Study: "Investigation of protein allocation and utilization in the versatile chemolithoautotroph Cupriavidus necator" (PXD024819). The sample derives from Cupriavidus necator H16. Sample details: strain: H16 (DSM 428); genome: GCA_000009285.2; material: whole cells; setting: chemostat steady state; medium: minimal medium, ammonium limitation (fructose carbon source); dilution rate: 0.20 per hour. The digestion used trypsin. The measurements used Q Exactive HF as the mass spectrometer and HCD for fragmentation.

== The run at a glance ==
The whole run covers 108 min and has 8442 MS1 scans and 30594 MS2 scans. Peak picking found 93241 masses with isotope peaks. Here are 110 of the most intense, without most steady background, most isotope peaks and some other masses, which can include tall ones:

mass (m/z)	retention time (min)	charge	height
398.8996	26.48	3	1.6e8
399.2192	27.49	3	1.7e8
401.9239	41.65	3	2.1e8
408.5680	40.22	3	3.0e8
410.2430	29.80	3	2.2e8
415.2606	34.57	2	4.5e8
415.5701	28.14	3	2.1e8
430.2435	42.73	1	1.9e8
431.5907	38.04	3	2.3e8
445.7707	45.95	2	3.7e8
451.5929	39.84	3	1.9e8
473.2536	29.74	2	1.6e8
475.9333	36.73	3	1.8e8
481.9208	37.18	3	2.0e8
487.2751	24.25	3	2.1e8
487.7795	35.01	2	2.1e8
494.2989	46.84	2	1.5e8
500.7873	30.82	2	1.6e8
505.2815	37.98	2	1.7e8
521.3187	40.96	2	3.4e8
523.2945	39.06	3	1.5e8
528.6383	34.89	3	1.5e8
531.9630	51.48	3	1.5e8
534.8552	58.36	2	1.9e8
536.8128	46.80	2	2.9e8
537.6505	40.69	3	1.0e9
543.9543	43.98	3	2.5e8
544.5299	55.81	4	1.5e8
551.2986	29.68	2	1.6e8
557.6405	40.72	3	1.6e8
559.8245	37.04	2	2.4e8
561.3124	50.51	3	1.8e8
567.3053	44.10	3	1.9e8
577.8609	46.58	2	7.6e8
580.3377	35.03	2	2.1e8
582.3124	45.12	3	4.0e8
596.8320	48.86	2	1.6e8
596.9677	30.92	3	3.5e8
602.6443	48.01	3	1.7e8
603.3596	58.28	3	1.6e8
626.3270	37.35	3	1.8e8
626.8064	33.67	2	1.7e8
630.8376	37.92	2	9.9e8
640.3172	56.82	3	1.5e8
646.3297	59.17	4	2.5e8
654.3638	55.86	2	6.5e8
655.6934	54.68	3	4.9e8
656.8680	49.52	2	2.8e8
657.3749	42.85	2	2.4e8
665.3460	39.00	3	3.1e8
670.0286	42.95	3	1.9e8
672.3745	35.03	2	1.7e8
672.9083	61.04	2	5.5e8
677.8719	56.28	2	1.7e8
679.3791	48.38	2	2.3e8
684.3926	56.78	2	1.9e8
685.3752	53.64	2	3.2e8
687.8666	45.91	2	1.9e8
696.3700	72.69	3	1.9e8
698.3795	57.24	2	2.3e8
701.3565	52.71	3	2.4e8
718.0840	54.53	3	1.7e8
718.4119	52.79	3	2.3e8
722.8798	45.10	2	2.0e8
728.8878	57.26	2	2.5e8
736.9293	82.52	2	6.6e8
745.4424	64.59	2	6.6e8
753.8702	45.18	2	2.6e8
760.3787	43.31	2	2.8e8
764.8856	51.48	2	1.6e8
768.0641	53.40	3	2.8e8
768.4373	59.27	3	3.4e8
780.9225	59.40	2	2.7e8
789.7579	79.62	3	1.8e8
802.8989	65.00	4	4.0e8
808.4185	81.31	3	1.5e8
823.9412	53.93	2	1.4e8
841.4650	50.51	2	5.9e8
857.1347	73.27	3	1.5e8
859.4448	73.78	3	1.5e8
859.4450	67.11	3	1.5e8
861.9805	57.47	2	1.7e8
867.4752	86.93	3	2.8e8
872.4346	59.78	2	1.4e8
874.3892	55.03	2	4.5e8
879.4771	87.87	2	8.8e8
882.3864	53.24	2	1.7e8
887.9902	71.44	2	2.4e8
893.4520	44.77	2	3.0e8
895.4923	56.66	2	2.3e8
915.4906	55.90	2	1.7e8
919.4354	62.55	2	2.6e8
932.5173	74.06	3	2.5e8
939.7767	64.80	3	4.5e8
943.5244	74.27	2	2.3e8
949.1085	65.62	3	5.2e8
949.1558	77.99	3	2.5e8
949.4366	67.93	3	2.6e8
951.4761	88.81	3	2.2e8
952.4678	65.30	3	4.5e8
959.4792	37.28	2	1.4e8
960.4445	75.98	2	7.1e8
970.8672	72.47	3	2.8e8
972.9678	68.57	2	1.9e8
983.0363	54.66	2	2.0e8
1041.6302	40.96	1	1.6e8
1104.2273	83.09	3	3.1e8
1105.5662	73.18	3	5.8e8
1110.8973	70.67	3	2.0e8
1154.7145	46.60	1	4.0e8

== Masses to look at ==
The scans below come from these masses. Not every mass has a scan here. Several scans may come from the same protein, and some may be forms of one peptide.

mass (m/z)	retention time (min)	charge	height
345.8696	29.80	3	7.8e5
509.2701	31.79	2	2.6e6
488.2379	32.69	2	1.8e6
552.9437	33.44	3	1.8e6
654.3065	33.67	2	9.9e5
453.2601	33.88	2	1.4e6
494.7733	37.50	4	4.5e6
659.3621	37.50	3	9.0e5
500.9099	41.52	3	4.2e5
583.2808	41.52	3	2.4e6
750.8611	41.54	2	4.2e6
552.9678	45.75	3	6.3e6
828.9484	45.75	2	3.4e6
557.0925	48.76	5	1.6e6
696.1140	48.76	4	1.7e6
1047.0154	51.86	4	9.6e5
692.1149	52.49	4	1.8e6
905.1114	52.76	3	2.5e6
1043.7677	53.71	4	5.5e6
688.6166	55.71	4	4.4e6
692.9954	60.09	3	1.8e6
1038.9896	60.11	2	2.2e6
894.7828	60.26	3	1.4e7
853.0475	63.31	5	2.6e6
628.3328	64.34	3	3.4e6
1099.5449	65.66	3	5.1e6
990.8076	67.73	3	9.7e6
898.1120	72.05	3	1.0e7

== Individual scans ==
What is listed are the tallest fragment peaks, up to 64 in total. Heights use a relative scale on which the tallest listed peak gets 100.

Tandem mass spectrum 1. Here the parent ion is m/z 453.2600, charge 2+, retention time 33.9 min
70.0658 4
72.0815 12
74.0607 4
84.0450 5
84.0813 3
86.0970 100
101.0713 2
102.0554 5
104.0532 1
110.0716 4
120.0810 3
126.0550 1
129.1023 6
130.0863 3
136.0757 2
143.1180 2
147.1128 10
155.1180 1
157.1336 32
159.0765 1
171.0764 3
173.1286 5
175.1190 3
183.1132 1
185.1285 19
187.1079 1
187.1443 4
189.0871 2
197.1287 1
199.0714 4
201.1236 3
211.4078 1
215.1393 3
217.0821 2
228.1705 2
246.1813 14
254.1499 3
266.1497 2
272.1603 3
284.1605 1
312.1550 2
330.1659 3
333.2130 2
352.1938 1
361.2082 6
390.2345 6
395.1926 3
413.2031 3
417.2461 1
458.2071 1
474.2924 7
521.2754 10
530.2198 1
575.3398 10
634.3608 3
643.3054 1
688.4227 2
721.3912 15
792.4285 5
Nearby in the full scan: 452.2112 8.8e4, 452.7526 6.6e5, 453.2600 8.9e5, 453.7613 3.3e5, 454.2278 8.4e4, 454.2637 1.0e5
Candidates, best first:
* LASLMGSVK: 99%
Protein: Carbohydrate kinase family protein (H16_A3176, Q0K6X0)
Peaks accounted for: [(72.0815, "immonium V"), (84.0813, "immonium K-NH3"), (86.0970, "immonium L/I"), (104.0532, "immonium M"), (129.1023, "y1-H2O"), (130.0863, "y1-NH3"), (147.1128, "y1"), (157.1336, "a2"), (159.0765, "AS internal"), (173.1286, "SL-CO internal"), (183.1132, "SL-H2O internal"), (185.1285, "b2"), (187.1079, "y4-NH3 2+"), (201.1236, "SL internal"), (228.1705, "y2-H2O"), (246.1813, "y2"), (254.1499, "b3-H2O"), (272.1603, "b3"), (333.2130, "y3"), (352.1938, "y7-H2O 2+"), (390.2345, "y4"), (521.2754, "y5"), (634.3608, "y6"), (721.3912, "y7"), (792.4285, "y8")]

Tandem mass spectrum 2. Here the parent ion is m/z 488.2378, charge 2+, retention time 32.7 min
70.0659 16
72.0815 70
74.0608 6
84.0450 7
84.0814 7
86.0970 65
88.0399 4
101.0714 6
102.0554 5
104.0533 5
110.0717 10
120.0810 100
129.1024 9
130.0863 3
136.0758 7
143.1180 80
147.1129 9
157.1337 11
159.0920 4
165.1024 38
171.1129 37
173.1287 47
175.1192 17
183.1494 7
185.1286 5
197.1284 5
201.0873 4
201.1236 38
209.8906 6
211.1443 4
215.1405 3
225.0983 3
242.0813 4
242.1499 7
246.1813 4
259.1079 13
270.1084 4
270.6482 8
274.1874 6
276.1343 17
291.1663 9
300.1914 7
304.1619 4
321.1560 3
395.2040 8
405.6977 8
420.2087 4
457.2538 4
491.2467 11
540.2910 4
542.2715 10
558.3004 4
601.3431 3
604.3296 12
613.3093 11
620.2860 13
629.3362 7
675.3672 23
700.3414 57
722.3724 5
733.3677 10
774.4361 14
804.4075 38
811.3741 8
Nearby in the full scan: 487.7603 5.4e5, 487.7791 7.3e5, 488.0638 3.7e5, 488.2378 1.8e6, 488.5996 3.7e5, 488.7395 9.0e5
Candidates, best first:
* FQSAFGYR: 99%
Protein: Carbohydrate kinase family protein (H16_A3176, Q0K6X0)
Peaks accounted for: [(84.0450, "immonium Q-NH3"), (101.0714, "immonium Q"), (120.0810, "immonium F"), (136.0758, "immonium Y"), (175.1192, "y1"), (259.1079, "b2-NH3"), (276.1343, "b2"), (321.1560, "y2-NH3"), (395.2040, "y3"), (405.6977, "y7-H2O 2+"), (542.2715, "y4"), (613.3093, "y5"), (620.2860, "b6-H2O"), (700.3414, "y6"), (811.3741, "y7-NH3")]

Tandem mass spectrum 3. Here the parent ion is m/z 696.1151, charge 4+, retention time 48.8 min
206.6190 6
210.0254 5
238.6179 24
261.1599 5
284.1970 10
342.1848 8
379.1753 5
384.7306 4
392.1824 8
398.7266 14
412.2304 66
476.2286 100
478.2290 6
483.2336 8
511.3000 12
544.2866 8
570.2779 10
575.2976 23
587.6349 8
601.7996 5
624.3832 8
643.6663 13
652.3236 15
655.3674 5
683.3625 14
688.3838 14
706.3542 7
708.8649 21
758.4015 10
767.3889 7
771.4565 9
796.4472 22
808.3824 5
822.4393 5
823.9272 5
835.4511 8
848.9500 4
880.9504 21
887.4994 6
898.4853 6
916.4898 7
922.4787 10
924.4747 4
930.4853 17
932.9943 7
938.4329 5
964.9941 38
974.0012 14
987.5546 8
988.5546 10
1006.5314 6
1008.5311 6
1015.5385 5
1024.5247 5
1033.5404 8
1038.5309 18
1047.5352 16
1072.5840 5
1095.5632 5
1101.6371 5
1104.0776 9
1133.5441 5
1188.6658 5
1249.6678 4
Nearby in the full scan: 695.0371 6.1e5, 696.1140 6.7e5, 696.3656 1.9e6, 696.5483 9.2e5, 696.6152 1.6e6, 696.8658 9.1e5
Candidates, best first:
* FREHILPDQIHM[Oxidation]LNVSFLVPGM[Oxidation]R: 99%
Protein: Carbohydrate kinase family protein (H16_A3176, Q0K6X0)
Peaks accounted for: [(206.6190, "y4-CH4SO 2+"), (238.6179, "y4 2+"), (261.1599, "FL internal"), (342.1848, "b5 2+"), (379.1753, "y3"), (398.7266, "b6 2+"), (412.2304, "y4-CH4SO"), (476.2286, "y4"), (511.3000, "y5-CH4SO"), (570.2779, "b4"), (575.2976, "y5"), (587.6349, "b14 3+"), (624.3832, "y6-CH4SO"), (655.3674, "a5"), (683.3625, "b5"), (688.3838, "y6"), (767.3889, "b12 2+"), (771.4565, "y7-CH4SO"), (796.4472, "b6"), (823.9272, "b13 2+"), (835.4511, "y7"), (880.9504, "b14 2+"), (922.4787, "y8"), (930.4853, "b15 2+"), (964.9941, "b16-H2O 2+"), (974.0012, "b16 2+"), (1008.5311, "b8"), (1038.5309, "b17-H2O 2+"), (1047.5352, "b17 2+"), (1095.5632, "b18-NH3 2+"), (1104.0776, "b18 2+"), (1249.6678, "b10")]

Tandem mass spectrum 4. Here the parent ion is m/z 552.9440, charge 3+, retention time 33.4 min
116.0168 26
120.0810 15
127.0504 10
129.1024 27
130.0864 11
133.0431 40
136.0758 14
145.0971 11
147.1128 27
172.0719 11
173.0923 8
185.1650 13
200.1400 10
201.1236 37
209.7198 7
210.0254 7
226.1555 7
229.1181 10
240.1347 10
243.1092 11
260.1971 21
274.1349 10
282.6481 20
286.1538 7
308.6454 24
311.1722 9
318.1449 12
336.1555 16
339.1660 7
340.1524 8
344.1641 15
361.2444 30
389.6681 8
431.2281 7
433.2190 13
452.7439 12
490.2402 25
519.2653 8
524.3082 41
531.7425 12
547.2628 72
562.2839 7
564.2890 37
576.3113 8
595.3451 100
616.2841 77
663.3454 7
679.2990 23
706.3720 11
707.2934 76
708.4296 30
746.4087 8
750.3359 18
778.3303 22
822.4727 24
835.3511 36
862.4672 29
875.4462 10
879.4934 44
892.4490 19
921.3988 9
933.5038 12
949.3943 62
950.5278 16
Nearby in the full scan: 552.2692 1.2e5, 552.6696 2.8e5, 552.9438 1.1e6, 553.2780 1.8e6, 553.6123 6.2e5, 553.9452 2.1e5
Candidates, best first:
* REFGGC[Carbamidomethyl]AGNIAYTLK: 99%
Protein: Carbohydrate kinase family protein (H16_A3176, Q0K6X0)
Peaks accounted for: [(120.0810, "immonium F"), (129.1024, "y1-H2O"), (130.0864, "y1-NH3"), (133.0431, "immonium C(cam)"), (136.0758, "immonium Y"), (147.1128, "y1"), (172.0719, "GN internal"), (243.1092, "AGN internal"), (260.1971, "y2"), (274.1349, "b5 2+"), (286.1538, "b2"), (318.1449, "AYT-H2O internal"), (336.1555, "AYT internal"), (361.2444, "y3"), (389.6681, "b7 2+"), (433.2190, "b3"), (490.2402, "b4"), (519.2653, "a5"), (524.3082, "y4"), (531.7425, "b10 2+"), (547.2628, "b5"), (595.3451, "y5"), (679.2990, "a6"), (707.2934, "b6"), (708.4296, "y6"), (750.3359, "a7"), (778.3303, "b7"), (822.4727, "y7"), (835.3511, "b8"), (862.4672, "y8-NH3"), (879.4934, "y8"), (921.3988, "a9"), (933.5038, "y9-NH3"), (949.3943, "b9"), (950.5278, "y9")]

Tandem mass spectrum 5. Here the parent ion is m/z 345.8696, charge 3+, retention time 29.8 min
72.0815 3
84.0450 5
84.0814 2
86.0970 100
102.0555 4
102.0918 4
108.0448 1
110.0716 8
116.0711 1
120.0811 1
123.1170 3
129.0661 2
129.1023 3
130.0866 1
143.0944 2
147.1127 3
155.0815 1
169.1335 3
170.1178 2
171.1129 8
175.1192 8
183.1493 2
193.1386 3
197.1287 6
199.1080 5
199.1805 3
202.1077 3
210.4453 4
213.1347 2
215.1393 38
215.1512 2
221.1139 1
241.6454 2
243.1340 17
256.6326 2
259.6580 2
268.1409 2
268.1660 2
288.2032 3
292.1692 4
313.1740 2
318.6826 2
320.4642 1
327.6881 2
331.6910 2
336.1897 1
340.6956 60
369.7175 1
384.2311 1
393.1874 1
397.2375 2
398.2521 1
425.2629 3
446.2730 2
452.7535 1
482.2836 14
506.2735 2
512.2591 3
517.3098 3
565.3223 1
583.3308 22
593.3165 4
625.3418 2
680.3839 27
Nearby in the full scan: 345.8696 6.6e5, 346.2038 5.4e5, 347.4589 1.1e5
Candidates, best first:
* LEIPTGHIR: 99%
Protein: Carbohydrate kinase family protein (H16_A3176, Q0K6X0)
Peaks accounted for: [(84.0450, "immonium E-H2O"), (86.0970, "immonium L/I"), (102.0555, "immonium E"), (110.0716, "immonium H"), (171.1129, "PT-CO internal"), (175.1192, "y1"), (199.1080, "PT internal"), (213.1347, "y3 2+"), (215.1393, "a2"), (241.6454, "y4 2+"), (243.1340, "b2"), (288.2032, "y2"), (292.1692, "y5 2+"), (331.6910, "y6-H2O 2+"), (340.6956, "y6 2+"), (393.1874, "PTGH internal"), (397.2375, "y7 2+"), (425.2629, "y3"), (452.7535, "y8-H2O 2+"), (482.2836, "y4"), (506.2735, "PTGHI internal"), (565.3223, "y5-H2O"), (583.3308, "y5"), (680.3839, "y6")]

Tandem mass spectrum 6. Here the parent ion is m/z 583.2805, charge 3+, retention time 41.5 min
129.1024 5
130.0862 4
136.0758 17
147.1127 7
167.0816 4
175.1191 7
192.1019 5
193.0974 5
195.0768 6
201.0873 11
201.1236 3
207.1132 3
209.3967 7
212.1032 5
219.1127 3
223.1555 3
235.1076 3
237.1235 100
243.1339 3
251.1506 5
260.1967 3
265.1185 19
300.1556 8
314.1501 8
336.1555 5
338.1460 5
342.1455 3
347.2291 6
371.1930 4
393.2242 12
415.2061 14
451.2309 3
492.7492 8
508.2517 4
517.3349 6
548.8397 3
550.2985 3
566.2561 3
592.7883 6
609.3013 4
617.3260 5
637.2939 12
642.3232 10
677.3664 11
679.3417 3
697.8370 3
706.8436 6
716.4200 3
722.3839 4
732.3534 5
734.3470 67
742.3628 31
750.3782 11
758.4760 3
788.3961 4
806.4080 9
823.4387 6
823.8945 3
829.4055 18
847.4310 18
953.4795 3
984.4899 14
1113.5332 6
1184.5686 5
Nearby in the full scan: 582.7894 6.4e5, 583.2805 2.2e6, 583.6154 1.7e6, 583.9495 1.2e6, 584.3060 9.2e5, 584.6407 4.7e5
Candidates, best first:
* TYAEVAEHLPEDFAR: 99%
Protein: Histidine phosphatase family protein (pgam2, Q0KEC8)
Peaks accounted for: [(136.0758, "immonium Y"), (175.1191, "y1"), (201.0873, "AE internal"), (207.1132, "YA-CO internal"), (219.1127, "FA internal"), (223.1555, "HL-CO internal"), (235.1076, "YA internal"), (237.1235, "a2"), (251.1506, "HL internal"), (265.1185, "b2"), (300.1556, "AEV internal"), (336.1555, "b3"), (338.1460, "AEH internal"), (371.1930, "AEVA internal"), (393.2242, "y3"), (451.2309, "AEHL internal"), (492.7492, "y8 2+"), (508.2517, "y4"), (592.7883, "y10 2+"), (637.2939, "y5"), (642.3232, "y11 2+"), (697.8370, "y12-H2O 2+"), (706.8436, "y12 2+"), (734.3470, "y6"), (742.3628, "y13 2+"), (823.8945, "y14 2+"), (847.4310, "y7"), (984.4899, "y8"), (1113.5332, "y9"), (1184.5686, "y10")]

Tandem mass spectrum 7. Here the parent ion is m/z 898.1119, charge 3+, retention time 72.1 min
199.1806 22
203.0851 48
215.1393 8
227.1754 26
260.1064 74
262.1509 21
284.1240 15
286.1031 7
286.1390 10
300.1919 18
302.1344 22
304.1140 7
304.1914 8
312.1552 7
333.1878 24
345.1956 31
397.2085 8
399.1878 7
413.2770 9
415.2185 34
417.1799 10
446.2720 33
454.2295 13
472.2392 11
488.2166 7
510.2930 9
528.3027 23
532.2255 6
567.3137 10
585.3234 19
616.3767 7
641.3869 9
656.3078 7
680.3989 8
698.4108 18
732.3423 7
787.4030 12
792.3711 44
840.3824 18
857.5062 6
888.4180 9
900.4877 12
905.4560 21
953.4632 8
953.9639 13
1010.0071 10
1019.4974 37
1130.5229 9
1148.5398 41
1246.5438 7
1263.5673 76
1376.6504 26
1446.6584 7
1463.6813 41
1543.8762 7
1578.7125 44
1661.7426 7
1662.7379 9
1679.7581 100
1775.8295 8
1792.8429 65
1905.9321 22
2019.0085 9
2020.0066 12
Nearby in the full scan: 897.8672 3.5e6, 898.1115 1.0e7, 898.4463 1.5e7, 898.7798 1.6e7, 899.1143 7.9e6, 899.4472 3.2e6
Candidates, best first: none found

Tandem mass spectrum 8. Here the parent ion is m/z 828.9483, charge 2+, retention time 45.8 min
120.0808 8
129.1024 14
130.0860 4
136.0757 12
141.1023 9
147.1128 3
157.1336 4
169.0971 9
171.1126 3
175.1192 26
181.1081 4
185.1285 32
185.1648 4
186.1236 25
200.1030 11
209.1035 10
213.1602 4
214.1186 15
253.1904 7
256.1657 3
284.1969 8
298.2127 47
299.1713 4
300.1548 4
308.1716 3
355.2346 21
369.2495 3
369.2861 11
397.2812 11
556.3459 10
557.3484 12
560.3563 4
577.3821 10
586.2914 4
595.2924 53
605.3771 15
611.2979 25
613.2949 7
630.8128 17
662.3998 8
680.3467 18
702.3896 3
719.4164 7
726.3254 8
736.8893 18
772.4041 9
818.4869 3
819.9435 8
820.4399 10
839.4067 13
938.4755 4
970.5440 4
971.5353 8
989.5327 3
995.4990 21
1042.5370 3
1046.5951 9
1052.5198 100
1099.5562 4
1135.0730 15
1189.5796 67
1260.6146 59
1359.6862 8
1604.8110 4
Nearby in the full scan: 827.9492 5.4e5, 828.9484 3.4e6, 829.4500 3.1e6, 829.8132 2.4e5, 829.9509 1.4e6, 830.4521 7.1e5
Candidates, best first:
* IALVAHGGVLDC[Carbamidomethyl]LYR: 99%
Protein: Histidine phosphatase family protein (pgam2, Q0KEC8)
Peaks accounted for: [(136.0757, "immonium Y"), (157.1336, "a2"), (171.1126, "VA internal"), (175.1192, "y1"), (181.1081, "AH-CO internal"), (185.1285, "b2"), (185.1648, "LV-CO internal"), (209.1035, "AH internal"), (213.1602, "LV internal"), (214.1186, "GGV internal"), (284.1969, "ALV internal"), (298.2127, "b3"), (308.1716, "VAH internal"), (355.2346, "ALVA internal"), (369.2861, "a4"), (397.2812, "b4"), (577.3821, "a6"), (586.2914, "y10-H2O 2+"), (595.2924, "y10 2+"), (605.3771, "b6"), (611.2979, "y4"), (630.8128, "y11 2+"), (662.3998, "b7"), (680.3467, "y12 2+"), (719.4164, "b8"), (726.3254, "y5"), (736.8893, "y13 2+"), (772.4041, "y14 2+"), (818.4869, "b9"), (819.9435, "parent-H2O 2+"), (820.4399, "parent-NH3 2+"), (839.4067, "y6"), (938.4755, "y7"), (995.4990, "y8"), (1046.5951, "b11"), (1052.5198, "y9"), (1189.5796, "y10"), (1260.6146, "y11"), (1359.6862, "y12")]

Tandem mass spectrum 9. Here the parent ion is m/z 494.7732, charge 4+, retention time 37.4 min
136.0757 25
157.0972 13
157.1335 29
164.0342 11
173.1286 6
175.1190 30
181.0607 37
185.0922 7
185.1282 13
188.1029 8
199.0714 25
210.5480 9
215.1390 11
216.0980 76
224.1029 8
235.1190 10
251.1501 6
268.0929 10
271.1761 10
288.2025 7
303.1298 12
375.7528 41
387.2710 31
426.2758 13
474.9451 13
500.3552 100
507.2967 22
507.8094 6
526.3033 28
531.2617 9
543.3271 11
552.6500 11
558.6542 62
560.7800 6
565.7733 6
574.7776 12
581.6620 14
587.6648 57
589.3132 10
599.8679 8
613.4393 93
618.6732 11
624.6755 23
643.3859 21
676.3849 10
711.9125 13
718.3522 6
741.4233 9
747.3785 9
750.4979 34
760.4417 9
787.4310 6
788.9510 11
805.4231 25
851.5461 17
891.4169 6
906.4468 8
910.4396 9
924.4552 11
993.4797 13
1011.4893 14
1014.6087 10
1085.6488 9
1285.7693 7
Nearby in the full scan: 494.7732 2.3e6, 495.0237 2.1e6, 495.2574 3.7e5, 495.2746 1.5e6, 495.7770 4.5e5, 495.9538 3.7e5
Candidates, best first:
* SQSPGPHSLAYTHLIVIR: 99%
Protein: Histidine phosphatase family protein (pgam2, Q0KEC8)
Peaks accounted for: [(136.0757, "immonium Y"), (157.0972, "SP-CO internal"), (157.1335, "LA-CO internal"), (175.1190, "y1"), (185.0922, "SP internal"), (185.1282, "LA internal"), (188.1029, "a2"), (199.0714, "b2-NH3"), (216.0980, "b2"), (235.1190, "PH internal"), (251.1501, "HL internal"), (271.1761, "y2-NH3"), (288.2025, "y2"), (303.1298, "b3"), (375.7528, "y6 2+"), (387.2710, "y3"), (426.2758, "y7 2+"), (474.9451, "y12 3+"), (500.3552, "y4"), (507.2967, "y13 3+"), (507.8094, "y8 2+"), (526.3033, "y14 3+"), (543.3271, "y9 2+"), (558.6542, "y15 3+"), (587.6648, "y16 3+"), (589.3132, "PGPHSL internal"), (599.8679, "y10 2+"), (613.4393, "y5"), (643.3859, "y11 2+"), (711.9125, "y12 2+"), (750.4979, "y6"), (760.4417, "y13 2+"), (788.9510, "y14 2+"), (851.5461, "y7"), (1014.6087, "y8"), (1085.6488, "y9"), (1285.7693, "y11")]

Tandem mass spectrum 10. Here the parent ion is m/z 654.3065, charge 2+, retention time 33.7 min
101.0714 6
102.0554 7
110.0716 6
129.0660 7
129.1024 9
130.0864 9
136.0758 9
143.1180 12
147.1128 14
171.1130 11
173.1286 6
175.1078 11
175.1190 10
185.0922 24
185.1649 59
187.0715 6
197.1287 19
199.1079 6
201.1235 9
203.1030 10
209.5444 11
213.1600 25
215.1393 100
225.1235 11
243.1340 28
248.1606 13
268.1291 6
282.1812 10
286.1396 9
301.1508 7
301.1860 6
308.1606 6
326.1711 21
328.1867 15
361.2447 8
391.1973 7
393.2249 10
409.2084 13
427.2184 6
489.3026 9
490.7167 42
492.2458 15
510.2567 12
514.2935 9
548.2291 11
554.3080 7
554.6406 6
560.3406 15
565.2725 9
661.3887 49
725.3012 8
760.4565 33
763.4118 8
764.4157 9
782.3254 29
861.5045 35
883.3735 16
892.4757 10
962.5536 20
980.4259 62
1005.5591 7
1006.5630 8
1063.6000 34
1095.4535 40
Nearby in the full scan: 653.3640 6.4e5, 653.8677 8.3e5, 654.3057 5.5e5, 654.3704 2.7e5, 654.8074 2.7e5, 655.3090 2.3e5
Candidates, best first:
* IVDPTGC[Carbamidomethyl]GDAFR: 99%
Protein: Carbohydrate kinase family protein (H16_A3176, Q0K6X0)
Peaks accounted for: [(175.1190, "y1"), (185.1649, "a2"), (213.1600, "b2"), (328.1867, "b3"), (393.2249, "y3"), (490.7167, "y9 2+"), (548.2291, "y10 2+"), (565.2725, "y5"), (725.3012, "y6"), (782.3254, "y7"), (883.3735, "y8"), (980.4259, "y9"), (1095.4535, "y10")]
Likely interfering peptide: EITTTVTAQITK, 2+, precursor 653.37. Ions: y1 147.1128, b2 243.1340, y2 248.1606, y3 361.2447, y4 489.3026, y5 560.3406, y6 661.3887, y7 760.4565, y8 861.5045, y9 962.5536, y10 1063.6000

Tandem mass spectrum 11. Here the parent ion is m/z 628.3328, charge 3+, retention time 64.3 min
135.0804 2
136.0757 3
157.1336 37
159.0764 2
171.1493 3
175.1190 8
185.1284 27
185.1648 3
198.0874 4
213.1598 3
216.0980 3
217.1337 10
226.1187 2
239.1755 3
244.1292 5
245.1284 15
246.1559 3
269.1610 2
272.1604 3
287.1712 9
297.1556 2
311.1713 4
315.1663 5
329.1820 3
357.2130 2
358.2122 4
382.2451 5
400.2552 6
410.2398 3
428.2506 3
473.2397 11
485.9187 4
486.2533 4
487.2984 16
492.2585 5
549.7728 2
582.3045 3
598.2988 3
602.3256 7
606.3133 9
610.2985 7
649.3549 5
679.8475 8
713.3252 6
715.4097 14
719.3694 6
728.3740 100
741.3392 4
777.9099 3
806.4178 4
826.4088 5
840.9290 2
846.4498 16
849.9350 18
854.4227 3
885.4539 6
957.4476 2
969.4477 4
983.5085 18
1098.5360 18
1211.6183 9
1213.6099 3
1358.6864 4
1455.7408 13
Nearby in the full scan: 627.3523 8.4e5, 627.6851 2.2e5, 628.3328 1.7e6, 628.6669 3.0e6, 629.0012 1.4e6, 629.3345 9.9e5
Candidates, best first:
* LASGVPFLDHMLDQIAR: 99%
Protein: Imidazoleglycerol-phosphate dehydratase (hisB, Q0K689)
Peaks accounted for: [(157.1336, "a2"), (159.0764, "AS internal"), (175.1190, "y1"), (185.1284, "b2"), (198.0874, "ASG-H2O internal"), (216.0980, "ASG internal"), (217.1337, "PF-CO internal"), (226.1187, "SGV-H2O internal"), (244.1292, "SGV internal"), (245.1284, "PF internal"), (246.1559, "y2"), (272.1604, "b3"), (311.1713, "b4-H2O"), (315.1663, "ASGV internal"), (329.1820, "b4"), (358.2122, "y6 2+"), (400.2552, "a5"), (410.2398, "b5-H2O"), (428.2506, "b5"), (473.2397, "PFLD internal"), (487.2984, "y4"), (492.2585, "y8 2+"), (549.7728, "y9 2+"), (602.3256, "y5"), (606.3133, "y10 2+"), (610.2985, "PFLDH internal"), (679.8475, "y11 2+"), (715.4097, "y6"), (719.3694, "y12-H2O 2+"), (728.3740, "y12 2+"), (741.3392, "PFLDHM internal"), (777.9099, "y13 2+"), (806.4178, "y14 2+"), (840.9290, "y15-H2O 2+"), (846.4498, "y7"), (849.9350, "y15 2+"), (885.4539, "y16 2+"), (983.5085, "y8"), (1098.5360, "y9"), (1211.6183, "y10"), (1358.6864, "y11"), (1455.7408, "y12")]

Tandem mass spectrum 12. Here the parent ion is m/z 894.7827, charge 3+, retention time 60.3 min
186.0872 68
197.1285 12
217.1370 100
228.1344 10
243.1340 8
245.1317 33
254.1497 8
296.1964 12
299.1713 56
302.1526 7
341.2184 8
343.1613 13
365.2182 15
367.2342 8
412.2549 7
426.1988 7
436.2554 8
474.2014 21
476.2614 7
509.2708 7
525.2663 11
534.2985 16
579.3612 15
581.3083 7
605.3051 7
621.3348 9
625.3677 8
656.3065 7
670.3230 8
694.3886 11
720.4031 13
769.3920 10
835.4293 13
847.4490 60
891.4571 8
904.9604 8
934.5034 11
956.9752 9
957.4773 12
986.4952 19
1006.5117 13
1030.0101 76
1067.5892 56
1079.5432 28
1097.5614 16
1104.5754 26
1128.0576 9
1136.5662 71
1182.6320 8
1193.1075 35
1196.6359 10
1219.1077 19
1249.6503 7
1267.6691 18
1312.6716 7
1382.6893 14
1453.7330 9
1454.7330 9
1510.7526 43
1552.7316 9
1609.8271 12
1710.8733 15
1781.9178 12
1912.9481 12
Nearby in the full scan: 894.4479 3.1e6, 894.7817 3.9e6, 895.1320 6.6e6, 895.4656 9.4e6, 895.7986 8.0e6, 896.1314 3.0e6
Candidates, best first:
* MLGGDPVVMATVGADAEPYLDYLRK picked at isotope +1: 99%
Protein: Carbohydrate kinase family protein (H16_A3176, Q0K6X0)
Peaks accounted for: [(197.1285, "PV internal"), (217.1370, "a2"), (228.1344, "LGG internal"), (245.1317, "b2"), (296.1964, "PVV internal"), (302.1526, "b3"), (343.1613, "LGGD internal"), (474.2014, "b5"), (534.2985, "y8 2+"), (579.3612, "y4"), (670.3230, "b7"), (694.3886, "y5"), (769.3920, "b8"), (891.4571, "y16 2+"), (956.9752, "y17 2+"), (957.4773, "y17 2+ isotope"), (1006.5117, "y18 2+"), (1067.5892, "y8"), (1104.5754, "y20 2+"), (1196.6359, "y9"), (1219.1077, "y23 2+"), (1249.6503, "y10-H2O"), (1267.6691, "y10"), (1382.6893, "y11"), (1453.7330, "y12"), (1454.7330, "y12 isotope"), (1510.7526, "y13"), (1609.8271, "y14"), (1710.8733, "y15"), (1781.9178, "y16"), (1912.9481, "y17")]

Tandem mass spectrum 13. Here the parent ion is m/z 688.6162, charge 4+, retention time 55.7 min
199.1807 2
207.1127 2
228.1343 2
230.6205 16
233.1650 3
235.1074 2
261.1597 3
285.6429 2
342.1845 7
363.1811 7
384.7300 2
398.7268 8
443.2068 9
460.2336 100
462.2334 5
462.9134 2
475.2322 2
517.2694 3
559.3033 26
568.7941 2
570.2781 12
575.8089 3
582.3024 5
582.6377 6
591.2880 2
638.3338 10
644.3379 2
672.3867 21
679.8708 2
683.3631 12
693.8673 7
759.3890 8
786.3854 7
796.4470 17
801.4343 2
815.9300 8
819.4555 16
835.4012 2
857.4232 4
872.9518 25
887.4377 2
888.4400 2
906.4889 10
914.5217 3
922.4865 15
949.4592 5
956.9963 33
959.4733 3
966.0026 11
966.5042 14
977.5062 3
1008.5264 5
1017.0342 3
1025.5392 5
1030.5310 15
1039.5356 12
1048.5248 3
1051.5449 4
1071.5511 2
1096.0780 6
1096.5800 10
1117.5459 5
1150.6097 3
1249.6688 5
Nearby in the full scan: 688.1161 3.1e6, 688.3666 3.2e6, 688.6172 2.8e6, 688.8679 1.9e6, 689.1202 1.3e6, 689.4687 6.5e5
Candidates, best first:
* FREHILPDQIHMLNVSFLVPGMR picked at isotope +2: 99%
Protein: Carbohydrate kinase family protein (H16_A3176, Q0K6X0)
Peaks accounted for: [(207.1127, "SF-CO internal"), (228.1343, "LN internal"), (230.6205, "y4 2+"), (233.1650, "FL-CO internal"), (235.1074, "SF internal"), (261.1597, "FL internal"), (285.6429, "b4 2+"), (342.1845, "b5 2+"), (363.1811, "y3"), (398.7268, "b6 2+"), (443.2068, "y4-NH3"), (460.2336, "y4"), (462.9134, "b11 3+"), (559.3033, "y5"), (568.7941, "b9 2+"), (570.2781, "b4"), (582.3024, "b14 3+"), (582.6377, "b14 3+ isotope"), (591.2880, "PDQIH internal"), (644.3379, "b16 3+"), (672.3867, "y6"), (683.3631, "b5"), (693.8673, "b11 2+"), (759.3890, "b12 2+"), (796.4470, "b6"), (815.9300, "b13 2+"), (819.4555, "y7"), (872.9518, "b14 2+"), (906.4889, "y8"), (922.4865, "b15 2+"), (956.9963, "b16-H2O 2+"), (966.0026, "b16 2+"), (966.5042, "b16 2+ isotope"), (977.5062, "y17 2+"), (1008.5264, "b8"), (1025.5392, "y18-NH3 2+"), (1030.5310, "b17-H2O 2+"), (1039.5356, "b17 2+"), (1096.0780, "b18 2+"), (1096.5800, "b18 2+ isotope"), (1150.6097, "y20-NH3 2+"), (1249.6688, "b10")]

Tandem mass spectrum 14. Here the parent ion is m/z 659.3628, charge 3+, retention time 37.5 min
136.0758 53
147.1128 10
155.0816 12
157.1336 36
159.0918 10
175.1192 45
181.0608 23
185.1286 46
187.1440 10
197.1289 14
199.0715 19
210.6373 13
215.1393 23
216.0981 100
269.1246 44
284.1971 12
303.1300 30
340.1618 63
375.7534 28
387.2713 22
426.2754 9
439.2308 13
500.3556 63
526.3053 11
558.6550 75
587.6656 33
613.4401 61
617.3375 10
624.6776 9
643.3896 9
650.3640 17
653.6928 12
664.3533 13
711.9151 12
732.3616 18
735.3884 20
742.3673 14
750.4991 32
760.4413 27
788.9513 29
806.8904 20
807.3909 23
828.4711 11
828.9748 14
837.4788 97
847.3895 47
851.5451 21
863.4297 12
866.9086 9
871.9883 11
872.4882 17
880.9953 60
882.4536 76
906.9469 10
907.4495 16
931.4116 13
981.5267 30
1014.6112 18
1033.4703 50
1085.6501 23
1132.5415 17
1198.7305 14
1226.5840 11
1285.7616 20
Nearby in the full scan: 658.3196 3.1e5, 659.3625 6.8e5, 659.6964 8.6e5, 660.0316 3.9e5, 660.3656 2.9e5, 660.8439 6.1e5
Same neutral mass as scan 9, in a different charge state and at about the same time. The peaks in common include that scan's y9, y11, y11 2+, y12 2+, y13 2+, y14 2+, y15 3+ and y16 3+.
Candidates, best first:
* SQSPGPHSLAYTHLIVIR: 99%
Protein: Histidine phosphatase family protein (pgam2, Q0KEC8)
Peaks accounted for: [(136.0758, "immonium Y"), (155.0816, "PG internal"), (157.1336, "LA-CO internal"), (175.1192, "y1"), (185.1286, "LA internal"), (199.0715, "b2-NH3"), (216.0981, "b2"), (303.1300, "b3"), (375.7534, "y6 2+"), (387.2713, "y3"), (426.2754, "y7 2+"), (500.3556, "y4"), (558.6550, "y15 3+"), (587.6656, "y16 3+"), (613.4401, "y5"), (643.3896, "y11 2+"), (653.6928, "parent-NH3 3+"), (711.9151, "y12 2+"), (750.4991, "y6"), (760.4413, "y13 2+"), (788.9513, "y14 2+"), (828.4711, "y15-H2O 2+"), (828.9748, "y15-H2O 2+ isotope"), (837.4788, "y15 2+"), (851.5451, "y7"), (871.9883, "y16-H2O 2+"), (872.4882, "y16-NH3 2+"), (880.9953, "y16 2+"), (1014.6112, "y8"), (1085.6501, "y9"), (1198.7305, "y10"), (1226.5840, "b12"), (1285.7616, "y11")]

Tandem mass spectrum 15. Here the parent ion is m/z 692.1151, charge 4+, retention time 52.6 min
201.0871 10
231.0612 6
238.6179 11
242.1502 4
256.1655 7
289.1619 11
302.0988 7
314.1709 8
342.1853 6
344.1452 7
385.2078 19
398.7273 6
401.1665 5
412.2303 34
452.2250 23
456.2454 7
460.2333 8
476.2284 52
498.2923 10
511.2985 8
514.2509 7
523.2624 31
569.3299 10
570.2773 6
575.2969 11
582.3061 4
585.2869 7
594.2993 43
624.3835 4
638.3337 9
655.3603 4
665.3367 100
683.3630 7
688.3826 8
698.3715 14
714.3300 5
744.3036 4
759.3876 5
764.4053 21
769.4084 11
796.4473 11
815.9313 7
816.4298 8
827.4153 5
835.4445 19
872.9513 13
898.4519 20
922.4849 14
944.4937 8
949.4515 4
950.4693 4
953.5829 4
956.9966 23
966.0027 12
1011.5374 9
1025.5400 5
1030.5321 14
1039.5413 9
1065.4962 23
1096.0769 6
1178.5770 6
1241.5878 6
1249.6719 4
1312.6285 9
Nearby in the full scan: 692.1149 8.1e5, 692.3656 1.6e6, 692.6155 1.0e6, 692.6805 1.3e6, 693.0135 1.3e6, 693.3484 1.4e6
Against scan 3, the neutral mass is about 16.00 Da lighter. The peaks in common include scan 3's b6 2+, b10, y4, y4 2+, y5, y6, y7 and y8. Shifted by that mass, divided by the ion's charge: scan 3's b12 2+ to 759.3876, b13 2+ to 815.9313, b14 2+ to 872.9513, b14 3+ to 582.3061, b16 2+ to 966.0027.
Candidates, best first:
* FREHILPDQIHMLNVSFLVPGM[Oxidation]R: 99%
Protein: Carbohydrate kinase family protein (H16_A3176, Q0K6X0)
Peaks accounted for: [(238.6179, "y4 2+"), (342.1853, "b5 2+"), (398.7273, "b6 2+"), (412.2303, "y4-CH4SO"), (476.2284, "y4"), (511.2985, "y5-CH4SO"), (570.2773, "b4"), (575.2969, "y5"), (582.3061, "b14 3+"), (624.3835, "y6-CH4SO"), (683.3630, "b5"), (688.3826, "y6"), (759.3876, "b12 2+"), (796.4473, "b6"), (815.9313, "b13 2+"), (816.4298, "b13 2+ isotope"), (835.4445, "y7"), (872.9513, "b14 2+"), (922.4849, "y8"), (956.9966, "b16-H2O 2+"), (966.0027, "b16 2+"), (1030.5321, "b17-H2O 2+"), (1039.5413, "b17 2+"), (1096.0769, "b18 2+"), (1249.6719, "b10")]

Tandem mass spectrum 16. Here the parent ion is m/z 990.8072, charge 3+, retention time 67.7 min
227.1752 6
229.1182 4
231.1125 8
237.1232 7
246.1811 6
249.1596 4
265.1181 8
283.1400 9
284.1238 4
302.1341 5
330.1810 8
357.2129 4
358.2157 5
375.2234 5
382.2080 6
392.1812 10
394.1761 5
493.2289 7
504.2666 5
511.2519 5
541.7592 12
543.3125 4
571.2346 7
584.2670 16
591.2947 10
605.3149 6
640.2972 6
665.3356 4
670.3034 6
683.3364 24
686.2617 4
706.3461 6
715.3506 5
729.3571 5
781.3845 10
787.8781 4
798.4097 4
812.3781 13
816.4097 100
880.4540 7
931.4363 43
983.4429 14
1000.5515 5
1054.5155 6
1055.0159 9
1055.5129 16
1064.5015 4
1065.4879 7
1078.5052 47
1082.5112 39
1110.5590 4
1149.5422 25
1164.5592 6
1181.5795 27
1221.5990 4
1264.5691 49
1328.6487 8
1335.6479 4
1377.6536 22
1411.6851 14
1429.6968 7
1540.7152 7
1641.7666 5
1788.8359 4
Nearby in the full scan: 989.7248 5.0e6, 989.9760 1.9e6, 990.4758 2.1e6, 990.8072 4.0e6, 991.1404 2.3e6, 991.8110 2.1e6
Candidates, best first: none found

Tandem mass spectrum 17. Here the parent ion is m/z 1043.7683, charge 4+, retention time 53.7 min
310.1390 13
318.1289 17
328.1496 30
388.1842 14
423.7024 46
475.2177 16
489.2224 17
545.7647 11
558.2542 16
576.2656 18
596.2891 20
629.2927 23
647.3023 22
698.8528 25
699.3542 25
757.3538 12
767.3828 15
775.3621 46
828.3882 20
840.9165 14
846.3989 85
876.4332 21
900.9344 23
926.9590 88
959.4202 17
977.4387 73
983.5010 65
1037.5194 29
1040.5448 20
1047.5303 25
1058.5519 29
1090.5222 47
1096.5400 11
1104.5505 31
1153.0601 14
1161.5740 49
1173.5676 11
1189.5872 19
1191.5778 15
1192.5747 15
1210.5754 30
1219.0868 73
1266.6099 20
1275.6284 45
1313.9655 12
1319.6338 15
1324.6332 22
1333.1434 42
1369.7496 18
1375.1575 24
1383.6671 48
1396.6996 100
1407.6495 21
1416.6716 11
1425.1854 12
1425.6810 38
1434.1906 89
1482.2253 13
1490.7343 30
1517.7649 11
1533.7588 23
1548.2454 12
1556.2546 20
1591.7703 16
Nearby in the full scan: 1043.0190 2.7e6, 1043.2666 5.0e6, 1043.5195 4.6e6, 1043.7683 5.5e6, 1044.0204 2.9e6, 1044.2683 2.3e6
Candidates, best first:
* VLPETFTAQAMITTDLDNNQITAFHPGAMSQSQLNHVK picked at isotope +3: 99%
Protein: Carbohydrate kinase family protein (H16_A3176, Q0K6X0)
Peaks accounted for: [(310.1390, "PET-H2O internal"), (318.1289, "TTD internal"), (328.1496, "PET internal"), (475.2177, "PETF internal"), (576.2656, "PETFT internal"), (647.3023, "PETFTA internal"), (698.8528, "y13 2+"), (699.3542, "y13 2+ isotope"), (767.3828, "y14 2+"), (840.9165, "y15 2+"), (876.4332, "y16 2+"), (926.9590, "y17 2+"), (983.5010, "y18 2+"), (1040.5448, "y9"), (1047.5303, "y19 2+"), (1058.5519, "b10"), (1104.5505, "y20 2+"), (1153.0601, "y21-NH3 2+"), (1161.5740, "y21 2+"), (1189.5872, "b11"), (1210.5754, "y33 3+"), (1219.0868, "y22 2+"), (1275.6284, "y23 2+"), (1319.6338, "y36 3+"), (1324.6332, "y24-NH3 2+"), (1333.1434, "y24 2+"), (1375.1575, "y25-NH3 2+"), (1383.6671, "y25 2+"), (1396.6996, "y13"), (1425.1854, "y26-H2O 2+"), (1425.6810, "y26-NH3 2+"), (1434.1906, "y26 2+"), (1482.2253, "y27-NH3 2+"), (1490.7343, "y27 2+"), (1533.7588, "y14"), (1556.2546, "y28 2+"), (1591.7703, "y29 2+")]

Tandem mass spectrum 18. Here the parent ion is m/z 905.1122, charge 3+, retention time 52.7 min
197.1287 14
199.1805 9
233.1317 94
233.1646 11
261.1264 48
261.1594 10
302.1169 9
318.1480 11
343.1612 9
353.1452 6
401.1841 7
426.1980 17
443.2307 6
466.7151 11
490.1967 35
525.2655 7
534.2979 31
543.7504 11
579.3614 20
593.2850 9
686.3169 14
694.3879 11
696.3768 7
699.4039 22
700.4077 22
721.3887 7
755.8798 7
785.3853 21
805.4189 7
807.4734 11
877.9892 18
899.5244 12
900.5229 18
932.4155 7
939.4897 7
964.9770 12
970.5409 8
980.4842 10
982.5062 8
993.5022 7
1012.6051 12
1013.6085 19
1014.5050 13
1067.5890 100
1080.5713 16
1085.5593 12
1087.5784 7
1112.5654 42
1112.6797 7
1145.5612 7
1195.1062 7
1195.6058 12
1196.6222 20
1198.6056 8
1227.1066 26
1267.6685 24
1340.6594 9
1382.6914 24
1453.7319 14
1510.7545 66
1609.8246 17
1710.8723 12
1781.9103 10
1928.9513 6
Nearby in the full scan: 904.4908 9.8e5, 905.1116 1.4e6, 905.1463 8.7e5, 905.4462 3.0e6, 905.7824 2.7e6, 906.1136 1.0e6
Candidates, best first:
* M[Oxidation]LGGDPVVM[Oxidation]ATVGADAEPYLDYLRK: 99%
Protein: Carbohydrate kinase family protein (H16_A3176, Q0K6X0)
Peaks accounted for: [(197.1287, "b2-CH4SO"), (233.1317, "a2"), (261.1264, "b2"), (318.1480, "b3"), (343.1612, "LGGD internal"), (426.1980, "b5-CH4SO"), (443.2307, "PVVM[Oxidation] internal"), (490.1967, "b5"), (534.2979, "y8 2+"), (579.3614, "y4"), (686.3169, "b7"), (694.3879, "y5"), (721.3887, "b8-CH4SO"), (755.8798, "y13 2+"), (785.3853, "b8"), (805.4189, "y14 2+"), (807.4734, "y6"), (932.4155, "b9"), (964.9770, "y17 2+"), (970.5409, "y7"), (982.5062, "y18-CH4SO 2+"), (1014.5050, "y18 2+"), (1067.5890, "y8"), (1080.5713, "y20-CH4SO 2+"), (1112.5654, "y20 2+"), (1195.1062, "y23-CH4SO 2+"), (1195.6058, "y23-CH4SO 2+ isotope"), (1196.6222, "y9"), (1227.1066, "y23 2+"), (1267.6685, "y10"), (1382.6914, "y11"), (1453.7319, "y12"), (1510.7545, "y13"), (1609.8246, "y14"), (1710.8723, "y15"), (1781.9103, "y16"), (1928.9513, "y17")]

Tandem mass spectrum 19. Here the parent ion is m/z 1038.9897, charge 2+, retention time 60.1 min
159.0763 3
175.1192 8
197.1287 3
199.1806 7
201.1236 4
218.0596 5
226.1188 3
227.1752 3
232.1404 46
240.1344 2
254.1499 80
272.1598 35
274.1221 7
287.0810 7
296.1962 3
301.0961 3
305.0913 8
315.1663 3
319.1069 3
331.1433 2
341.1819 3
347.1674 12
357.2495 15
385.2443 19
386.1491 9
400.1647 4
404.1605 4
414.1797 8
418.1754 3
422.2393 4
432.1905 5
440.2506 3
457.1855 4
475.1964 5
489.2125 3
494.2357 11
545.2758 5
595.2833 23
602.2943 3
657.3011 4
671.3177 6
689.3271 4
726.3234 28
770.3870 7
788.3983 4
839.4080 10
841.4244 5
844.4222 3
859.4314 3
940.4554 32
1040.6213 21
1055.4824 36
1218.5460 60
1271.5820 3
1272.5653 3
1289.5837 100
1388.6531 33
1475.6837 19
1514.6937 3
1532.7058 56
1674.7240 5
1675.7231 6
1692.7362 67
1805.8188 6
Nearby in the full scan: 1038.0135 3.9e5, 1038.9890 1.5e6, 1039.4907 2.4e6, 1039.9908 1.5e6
Candidates, best first:
* ASLIC[Carbamidomethyl]GSVAYDTIMTFDGR: 99%
Protein: Carbohydrate kinase family protein (H16_A3176, Q0K6X0)
Peaks accounted for: [(159.0763, "b2"), (175.1192, "y1"), (199.1806, "LI-CO internal"), (201.1236, "SL internal"), (218.0596, "C[Carbamidomethyl]G internal"), (227.1752, "LI internal"), (232.1404, "y2"), (254.1499, "b3-H2O"), (272.1598, "b3"), (274.1221, "IC[Carbamidomethyl] internal"), (287.0810, "C[Carbamidomethyl]GS-H2O internal"), (305.0913, "C[Carbamidomethyl]GS internal"), (315.1663, "GSVA internal"), (331.1433, "IC[Carbamidomethyl]G internal"), (347.1674, "y3"), (357.2495, "a4"), (385.2443, "b4"), (404.1605, "C[Carbamidomethyl]GSV internal"), (418.1754, "IC[Carbamidomethyl]GS internal"), (494.2357, "y4"), (545.2758, "b5"), (595.2833, "y5"), (602.2943, "b6"), (671.3177, "b7-H2O"), (689.3271, "b7"), (726.3234, "y6"), (770.3870, "b8-H2O"), (788.3983, "b8"), (839.4080, "y7"), (841.4244, "b9-H2O"), (859.4314, "b9"), (940.4554, "y8"), (1055.4824, "y9"), (1218.5460, "y10"), (1271.5820, "y11-H2O"), (1272.5653, "y11-NH3"), (1289.5837, "y11"), (1388.6531, "y12"), (1475.6837, "y13"), (1514.6937, "y14-H2O"), (1532.7058, "y14"), (1674.7240, "y15-H2O"), (1675.7231, "y15-NH3"), (1692.7362, "y15"), (1805.8188, "y16")]

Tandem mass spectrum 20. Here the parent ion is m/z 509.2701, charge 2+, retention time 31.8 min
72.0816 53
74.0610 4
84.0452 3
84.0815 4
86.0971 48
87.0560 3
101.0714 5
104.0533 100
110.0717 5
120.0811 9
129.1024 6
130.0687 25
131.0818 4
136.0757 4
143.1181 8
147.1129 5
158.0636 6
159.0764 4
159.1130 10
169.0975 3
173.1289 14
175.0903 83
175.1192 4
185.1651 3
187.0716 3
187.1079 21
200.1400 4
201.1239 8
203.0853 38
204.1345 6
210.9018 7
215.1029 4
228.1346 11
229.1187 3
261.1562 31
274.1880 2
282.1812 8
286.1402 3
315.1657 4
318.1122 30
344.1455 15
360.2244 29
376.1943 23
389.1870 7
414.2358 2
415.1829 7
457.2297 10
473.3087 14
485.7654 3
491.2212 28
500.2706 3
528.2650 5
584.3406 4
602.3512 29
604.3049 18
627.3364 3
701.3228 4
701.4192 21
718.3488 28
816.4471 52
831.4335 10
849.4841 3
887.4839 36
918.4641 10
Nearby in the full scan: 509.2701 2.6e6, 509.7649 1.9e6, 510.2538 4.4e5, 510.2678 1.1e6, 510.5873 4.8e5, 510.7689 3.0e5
Candidates, best first:
* VSLNLDGSGR: 99%
Protein: Imidazoleglycerol-phosphate dehydratase (hisB, Q0K689)
Peaks accounted for: [(72.0816, "immonium V"), (86.0971, "immonium L/I"), (87.0560, "immonium N"), (159.1130, "a2"), (169.0975, "b2-H2O"), (175.1192, "y1"), (187.1079, "b2"), (282.1812, "b3-H2O"), (286.1402, "LDG internal"), (315.1657, "SLN internal"), (376.1943, "y4"), (414.2358, "b4"), (491.2212, "y5"), (500.2706, "parent-H2O 2+"), (604.3049, "y6"), (701.3228, "y7-NH3"), (718.3488, "y7"), (831.4335, "y8"), (918.4641, "y9")]

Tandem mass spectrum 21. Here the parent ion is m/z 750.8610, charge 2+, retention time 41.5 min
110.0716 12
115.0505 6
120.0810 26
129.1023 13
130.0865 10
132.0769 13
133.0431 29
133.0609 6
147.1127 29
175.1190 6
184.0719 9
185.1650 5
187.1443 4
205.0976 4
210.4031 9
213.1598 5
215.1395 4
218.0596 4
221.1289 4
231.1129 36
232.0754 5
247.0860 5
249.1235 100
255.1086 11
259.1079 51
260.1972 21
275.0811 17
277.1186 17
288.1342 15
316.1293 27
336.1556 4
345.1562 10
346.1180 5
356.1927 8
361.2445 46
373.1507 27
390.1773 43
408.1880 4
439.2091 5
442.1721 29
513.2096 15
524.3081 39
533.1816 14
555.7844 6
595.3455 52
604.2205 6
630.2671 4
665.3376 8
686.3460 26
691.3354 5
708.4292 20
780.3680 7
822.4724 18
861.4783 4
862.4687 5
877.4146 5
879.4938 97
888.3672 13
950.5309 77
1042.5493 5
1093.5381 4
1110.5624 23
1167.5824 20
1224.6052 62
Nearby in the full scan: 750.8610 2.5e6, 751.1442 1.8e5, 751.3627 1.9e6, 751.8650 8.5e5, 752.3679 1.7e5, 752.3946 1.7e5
Relative to scan 4, the neutral mass is about 156.10 Da lighter. Recurring here: that scan's y2, y3, y4, y5, y6, y7, y8 and y9. Shifted by that mass: that scan's b3 to 277.1186 (b2 here).
Candidates, best first:
* EFGGC[Carbamidomethyl]AGNIAYTLK: 99%
Protein: Carbohydrate kinase family protein (H16_A3176, Q0K6X0)
Peaks accounted for: [(115.0505, "GG internal"), (120.0810, "immonium F"), (129.1023, "y1-H2O"), (130.0865, "y1-NH3"), (133.0431, "immonium C(cam)"), (147.1127, "y1"), (187.1443, "TL-CO internal"), (205.0976, "FG internal"), (215.1395, "TL internal"), (218.0596, "GC[Carbamidomethyl] internal"), (232.0754, "C[Carbamidomethyl]A internal"), (249.1235, "a2"), (259.1079, "b2-H2O"), (260.1972, "y2"), (275.0811, "GGC[Carbamidomethyl] internal"), (277.1186, "b2"), (316.1293, "b3-H2O"), (336.1556, "AYT internal"), (346.1180, "GGC[Carbamidomethyl]A internal"), (356.1927, "AGNI internal"), (361.2445, "y3"), (373.1507, "b4-H2O"), (524.3081, "y4"), (533.1816, "b5-H2O"), (555.7844, "y10 2+"), (595.3455, "y5"), (604.2205, "b6-H2O"), (686.3460, "y13 2+"), (708.4292, "y6"), (822.4724, "y7"), (861.4783, "y8-H2O"), (862.4687, "y8-NH3"), (879.4938, "y8"), (888.3672, "b9-H2O"), (950.5309, "y9"), (1093.5381, "y10-NH3"), (1110.5624, "y10"), (1167.5824, "y11"), (1224.6052, "y12")]

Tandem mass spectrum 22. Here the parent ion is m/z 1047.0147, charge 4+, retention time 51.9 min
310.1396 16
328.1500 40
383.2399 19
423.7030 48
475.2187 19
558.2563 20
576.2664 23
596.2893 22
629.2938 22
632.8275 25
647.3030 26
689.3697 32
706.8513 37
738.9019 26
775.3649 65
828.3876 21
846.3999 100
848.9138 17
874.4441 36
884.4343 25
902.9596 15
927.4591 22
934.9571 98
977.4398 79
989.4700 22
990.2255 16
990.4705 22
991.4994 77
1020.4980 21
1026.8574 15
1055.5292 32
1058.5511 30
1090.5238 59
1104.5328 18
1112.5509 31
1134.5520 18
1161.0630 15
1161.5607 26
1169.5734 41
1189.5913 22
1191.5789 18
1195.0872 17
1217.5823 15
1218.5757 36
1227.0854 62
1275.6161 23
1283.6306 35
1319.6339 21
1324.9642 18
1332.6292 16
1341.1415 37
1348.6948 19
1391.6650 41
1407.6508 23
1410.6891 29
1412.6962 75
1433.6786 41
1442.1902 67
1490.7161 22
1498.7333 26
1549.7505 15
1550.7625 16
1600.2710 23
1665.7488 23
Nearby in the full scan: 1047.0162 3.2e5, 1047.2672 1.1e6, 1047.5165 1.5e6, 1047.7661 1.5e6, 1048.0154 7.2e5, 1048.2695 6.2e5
Candidates, best first:
* VLPETFTAQAMITTDLDNNQITAFHPGAM[Oxidation]SQSQLNHVK: 90%
Protein: Carbohydrate kinase family protein (H16_A3176, Q0K6X0)
Peaks accounted for: [(310.1396, "PET-H2O internal"), (328.1500, "PET internal"), (383.2399, "y3"), (475.2187, "PETF internal"), (576.2664, "PETFT internal"), (647.3030, "PETFTA internal"), (706.8513, "y13 2+"), (848.9138, "y15 2+"), (884.4343, "y16 2+"), (902.9596, "y17-CH4SO 2+"), (934.9571, "y17 2+"), (991.4994, "y18 2+"), (1055.5292, "y19 2+"), (1058.5511, "b10"), (1112.5509, "y20 2+"), (1161.0630, "y21-NH3 2+"), (1161.5607, "y21-NH3 2+ isotope"), (1169.5734, "y21 2+"), (1189.5913, "b11"), (1195.0872, "y22-CH4SO 2+"), (1218.5757, "y22-NH3 2+"), (1227.0854, "y22 2+"), (1283.6306, "y23 2+"), (1324.9642, "y36 3+"), (1332.6292, "y24-NH3 2+"), (1341.1415, "y24 2+"), (1348.6948, "y13-CH4SO"), (1391.6650, "y25 2+"), (1412.6962, "y13"), (1433.6786, "y26-NH3 2+"), (1442.1902, "y26 2+"), (1498.7333, "y27 2+"), (1549.7505, "y14"), (1550.7625, "y14 isotope")]

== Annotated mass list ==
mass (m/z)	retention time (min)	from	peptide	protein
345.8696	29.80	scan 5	LEIPTGHIR	Carbohydrate kinase family protein (Q0K6X0)
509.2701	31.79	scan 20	VSLNLDGSGR	hisB
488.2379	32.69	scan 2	FQSAFGYR	Carbohydrate kinase family protein (Q0K6X0)
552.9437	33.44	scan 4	REFGGC[Carbamidomethyl]AGNIAYTLK	Carbohydrate kinase family protein (Q0K6X0)
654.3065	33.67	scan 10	IVDPTGC[Carbamidomethyl]GDAFR	Carbohydrate kinase family protein (Q0K6X0)
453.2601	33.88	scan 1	LASLMGSVK	Carbohydrate kinase family protein (Q0K6X0)
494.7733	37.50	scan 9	SQSPGPHSLAYTHLIVIR	pgam2
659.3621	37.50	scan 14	SQSPGPHSLAYTHLIVIR	pgam2
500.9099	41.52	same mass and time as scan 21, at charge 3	EFGGC[Carbamidomethyl]AGNIAYTLK	Carbohydrate kinase family protein (Q0K6X0)
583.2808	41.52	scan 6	TYAEVAEHLPEDFAR	pgam2
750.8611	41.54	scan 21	EFGGC[Carbamidomethyl]AGNIAYTLK	Carbohydrate kinase family protein (Q0K6X0)
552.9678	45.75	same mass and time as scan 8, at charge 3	IALVAHGGVLDC[Carbamidomethyl]LYR	pgam2
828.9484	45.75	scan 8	IALVAHGGVLDC[Carbamidomethyl]LYR	pgam2
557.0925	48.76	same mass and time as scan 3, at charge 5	FREHILPDQIHM[Oxidation]LNVSFLVPGM[Oxidation]R	Carbohydrate kinase family protein (Q0K6X0)
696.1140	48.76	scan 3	FREHILPDQIHM[Oxidation]LNVSFLVPGM[Oxidation]R	Carbohydrate kinase family protein (Q0K6X0)
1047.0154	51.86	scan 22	VLPETFTAQAMITTDLDNNQITAFHPGAM[Oxidation]SQSQLNHVK	Carbohydrate kinase family protein (Q0K6X0)
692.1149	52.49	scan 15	FREHILPDQIHMLNVSFLVPGM[Oxidation]R	Carbohydrate kinase family protein (Q0K6X0)
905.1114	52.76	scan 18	M[Oxidation]LGGDPVVM[Oxidation]ATVGADAEPYLDYLRK	Carbohydrate kinase family protein (Q0K6X0)
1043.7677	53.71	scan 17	VLPETFTAQAMITTDLDNNQITAFHPGAMSQSQLNHVK picked at isotope +3	Carbohydrate kinase family protein (Q0K6X0)
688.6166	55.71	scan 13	FREHILPDQIHMLNVSFLVPGMR picked at isotope +2	Carbohydrate kinase family protein (Q0K6X0)
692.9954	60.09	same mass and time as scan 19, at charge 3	ASLIC[Carbamidomethyl]GSVAYDTIMTFDGR	Carbohydrate kinase family protein (Q0K6X0)
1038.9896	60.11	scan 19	ASLIC[Carbamidomethyl]GSVAYDTIMTFDGR	Carbohydrate kinase family protein (Q0K6X0)
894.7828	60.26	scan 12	MLGGDPVVMATVGADAEPYLDYLRK picked at isotope +1	Carbohydrate kinase family protein (Q0K6X0)
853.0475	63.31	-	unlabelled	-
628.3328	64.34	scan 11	LASGVPFLDHMLDQIAR	hisB
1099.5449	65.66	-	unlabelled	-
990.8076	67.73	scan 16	unlabelled	-
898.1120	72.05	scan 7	unlabelled	-

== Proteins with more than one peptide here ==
- Scans 1, 2, 3, 4, 5, 10, 12, 13, 15, 17, 18, 19, 21 and 22: 10 peptides of Carbohydrate kinase family protein (H16_A3176, Q0K6X0). These scans cover residues 2-130, 248-259, 278-286 and 306-313 of its 315 residues.
- Scans 6, 8, 9 and 14: 3 peptides of Histidine phosphatase family protein (pgam2, Q0KEC8). These scans cover residues 2-19, 103-117 and 156-170 of its 224 residues.
- Scans 11 and 20: 2 peptides of Imidazoleglycerol-phosphate dehydratase (hisB, Q0K689). These scans cover residues 17-26 and 29-45 of its 195 residues.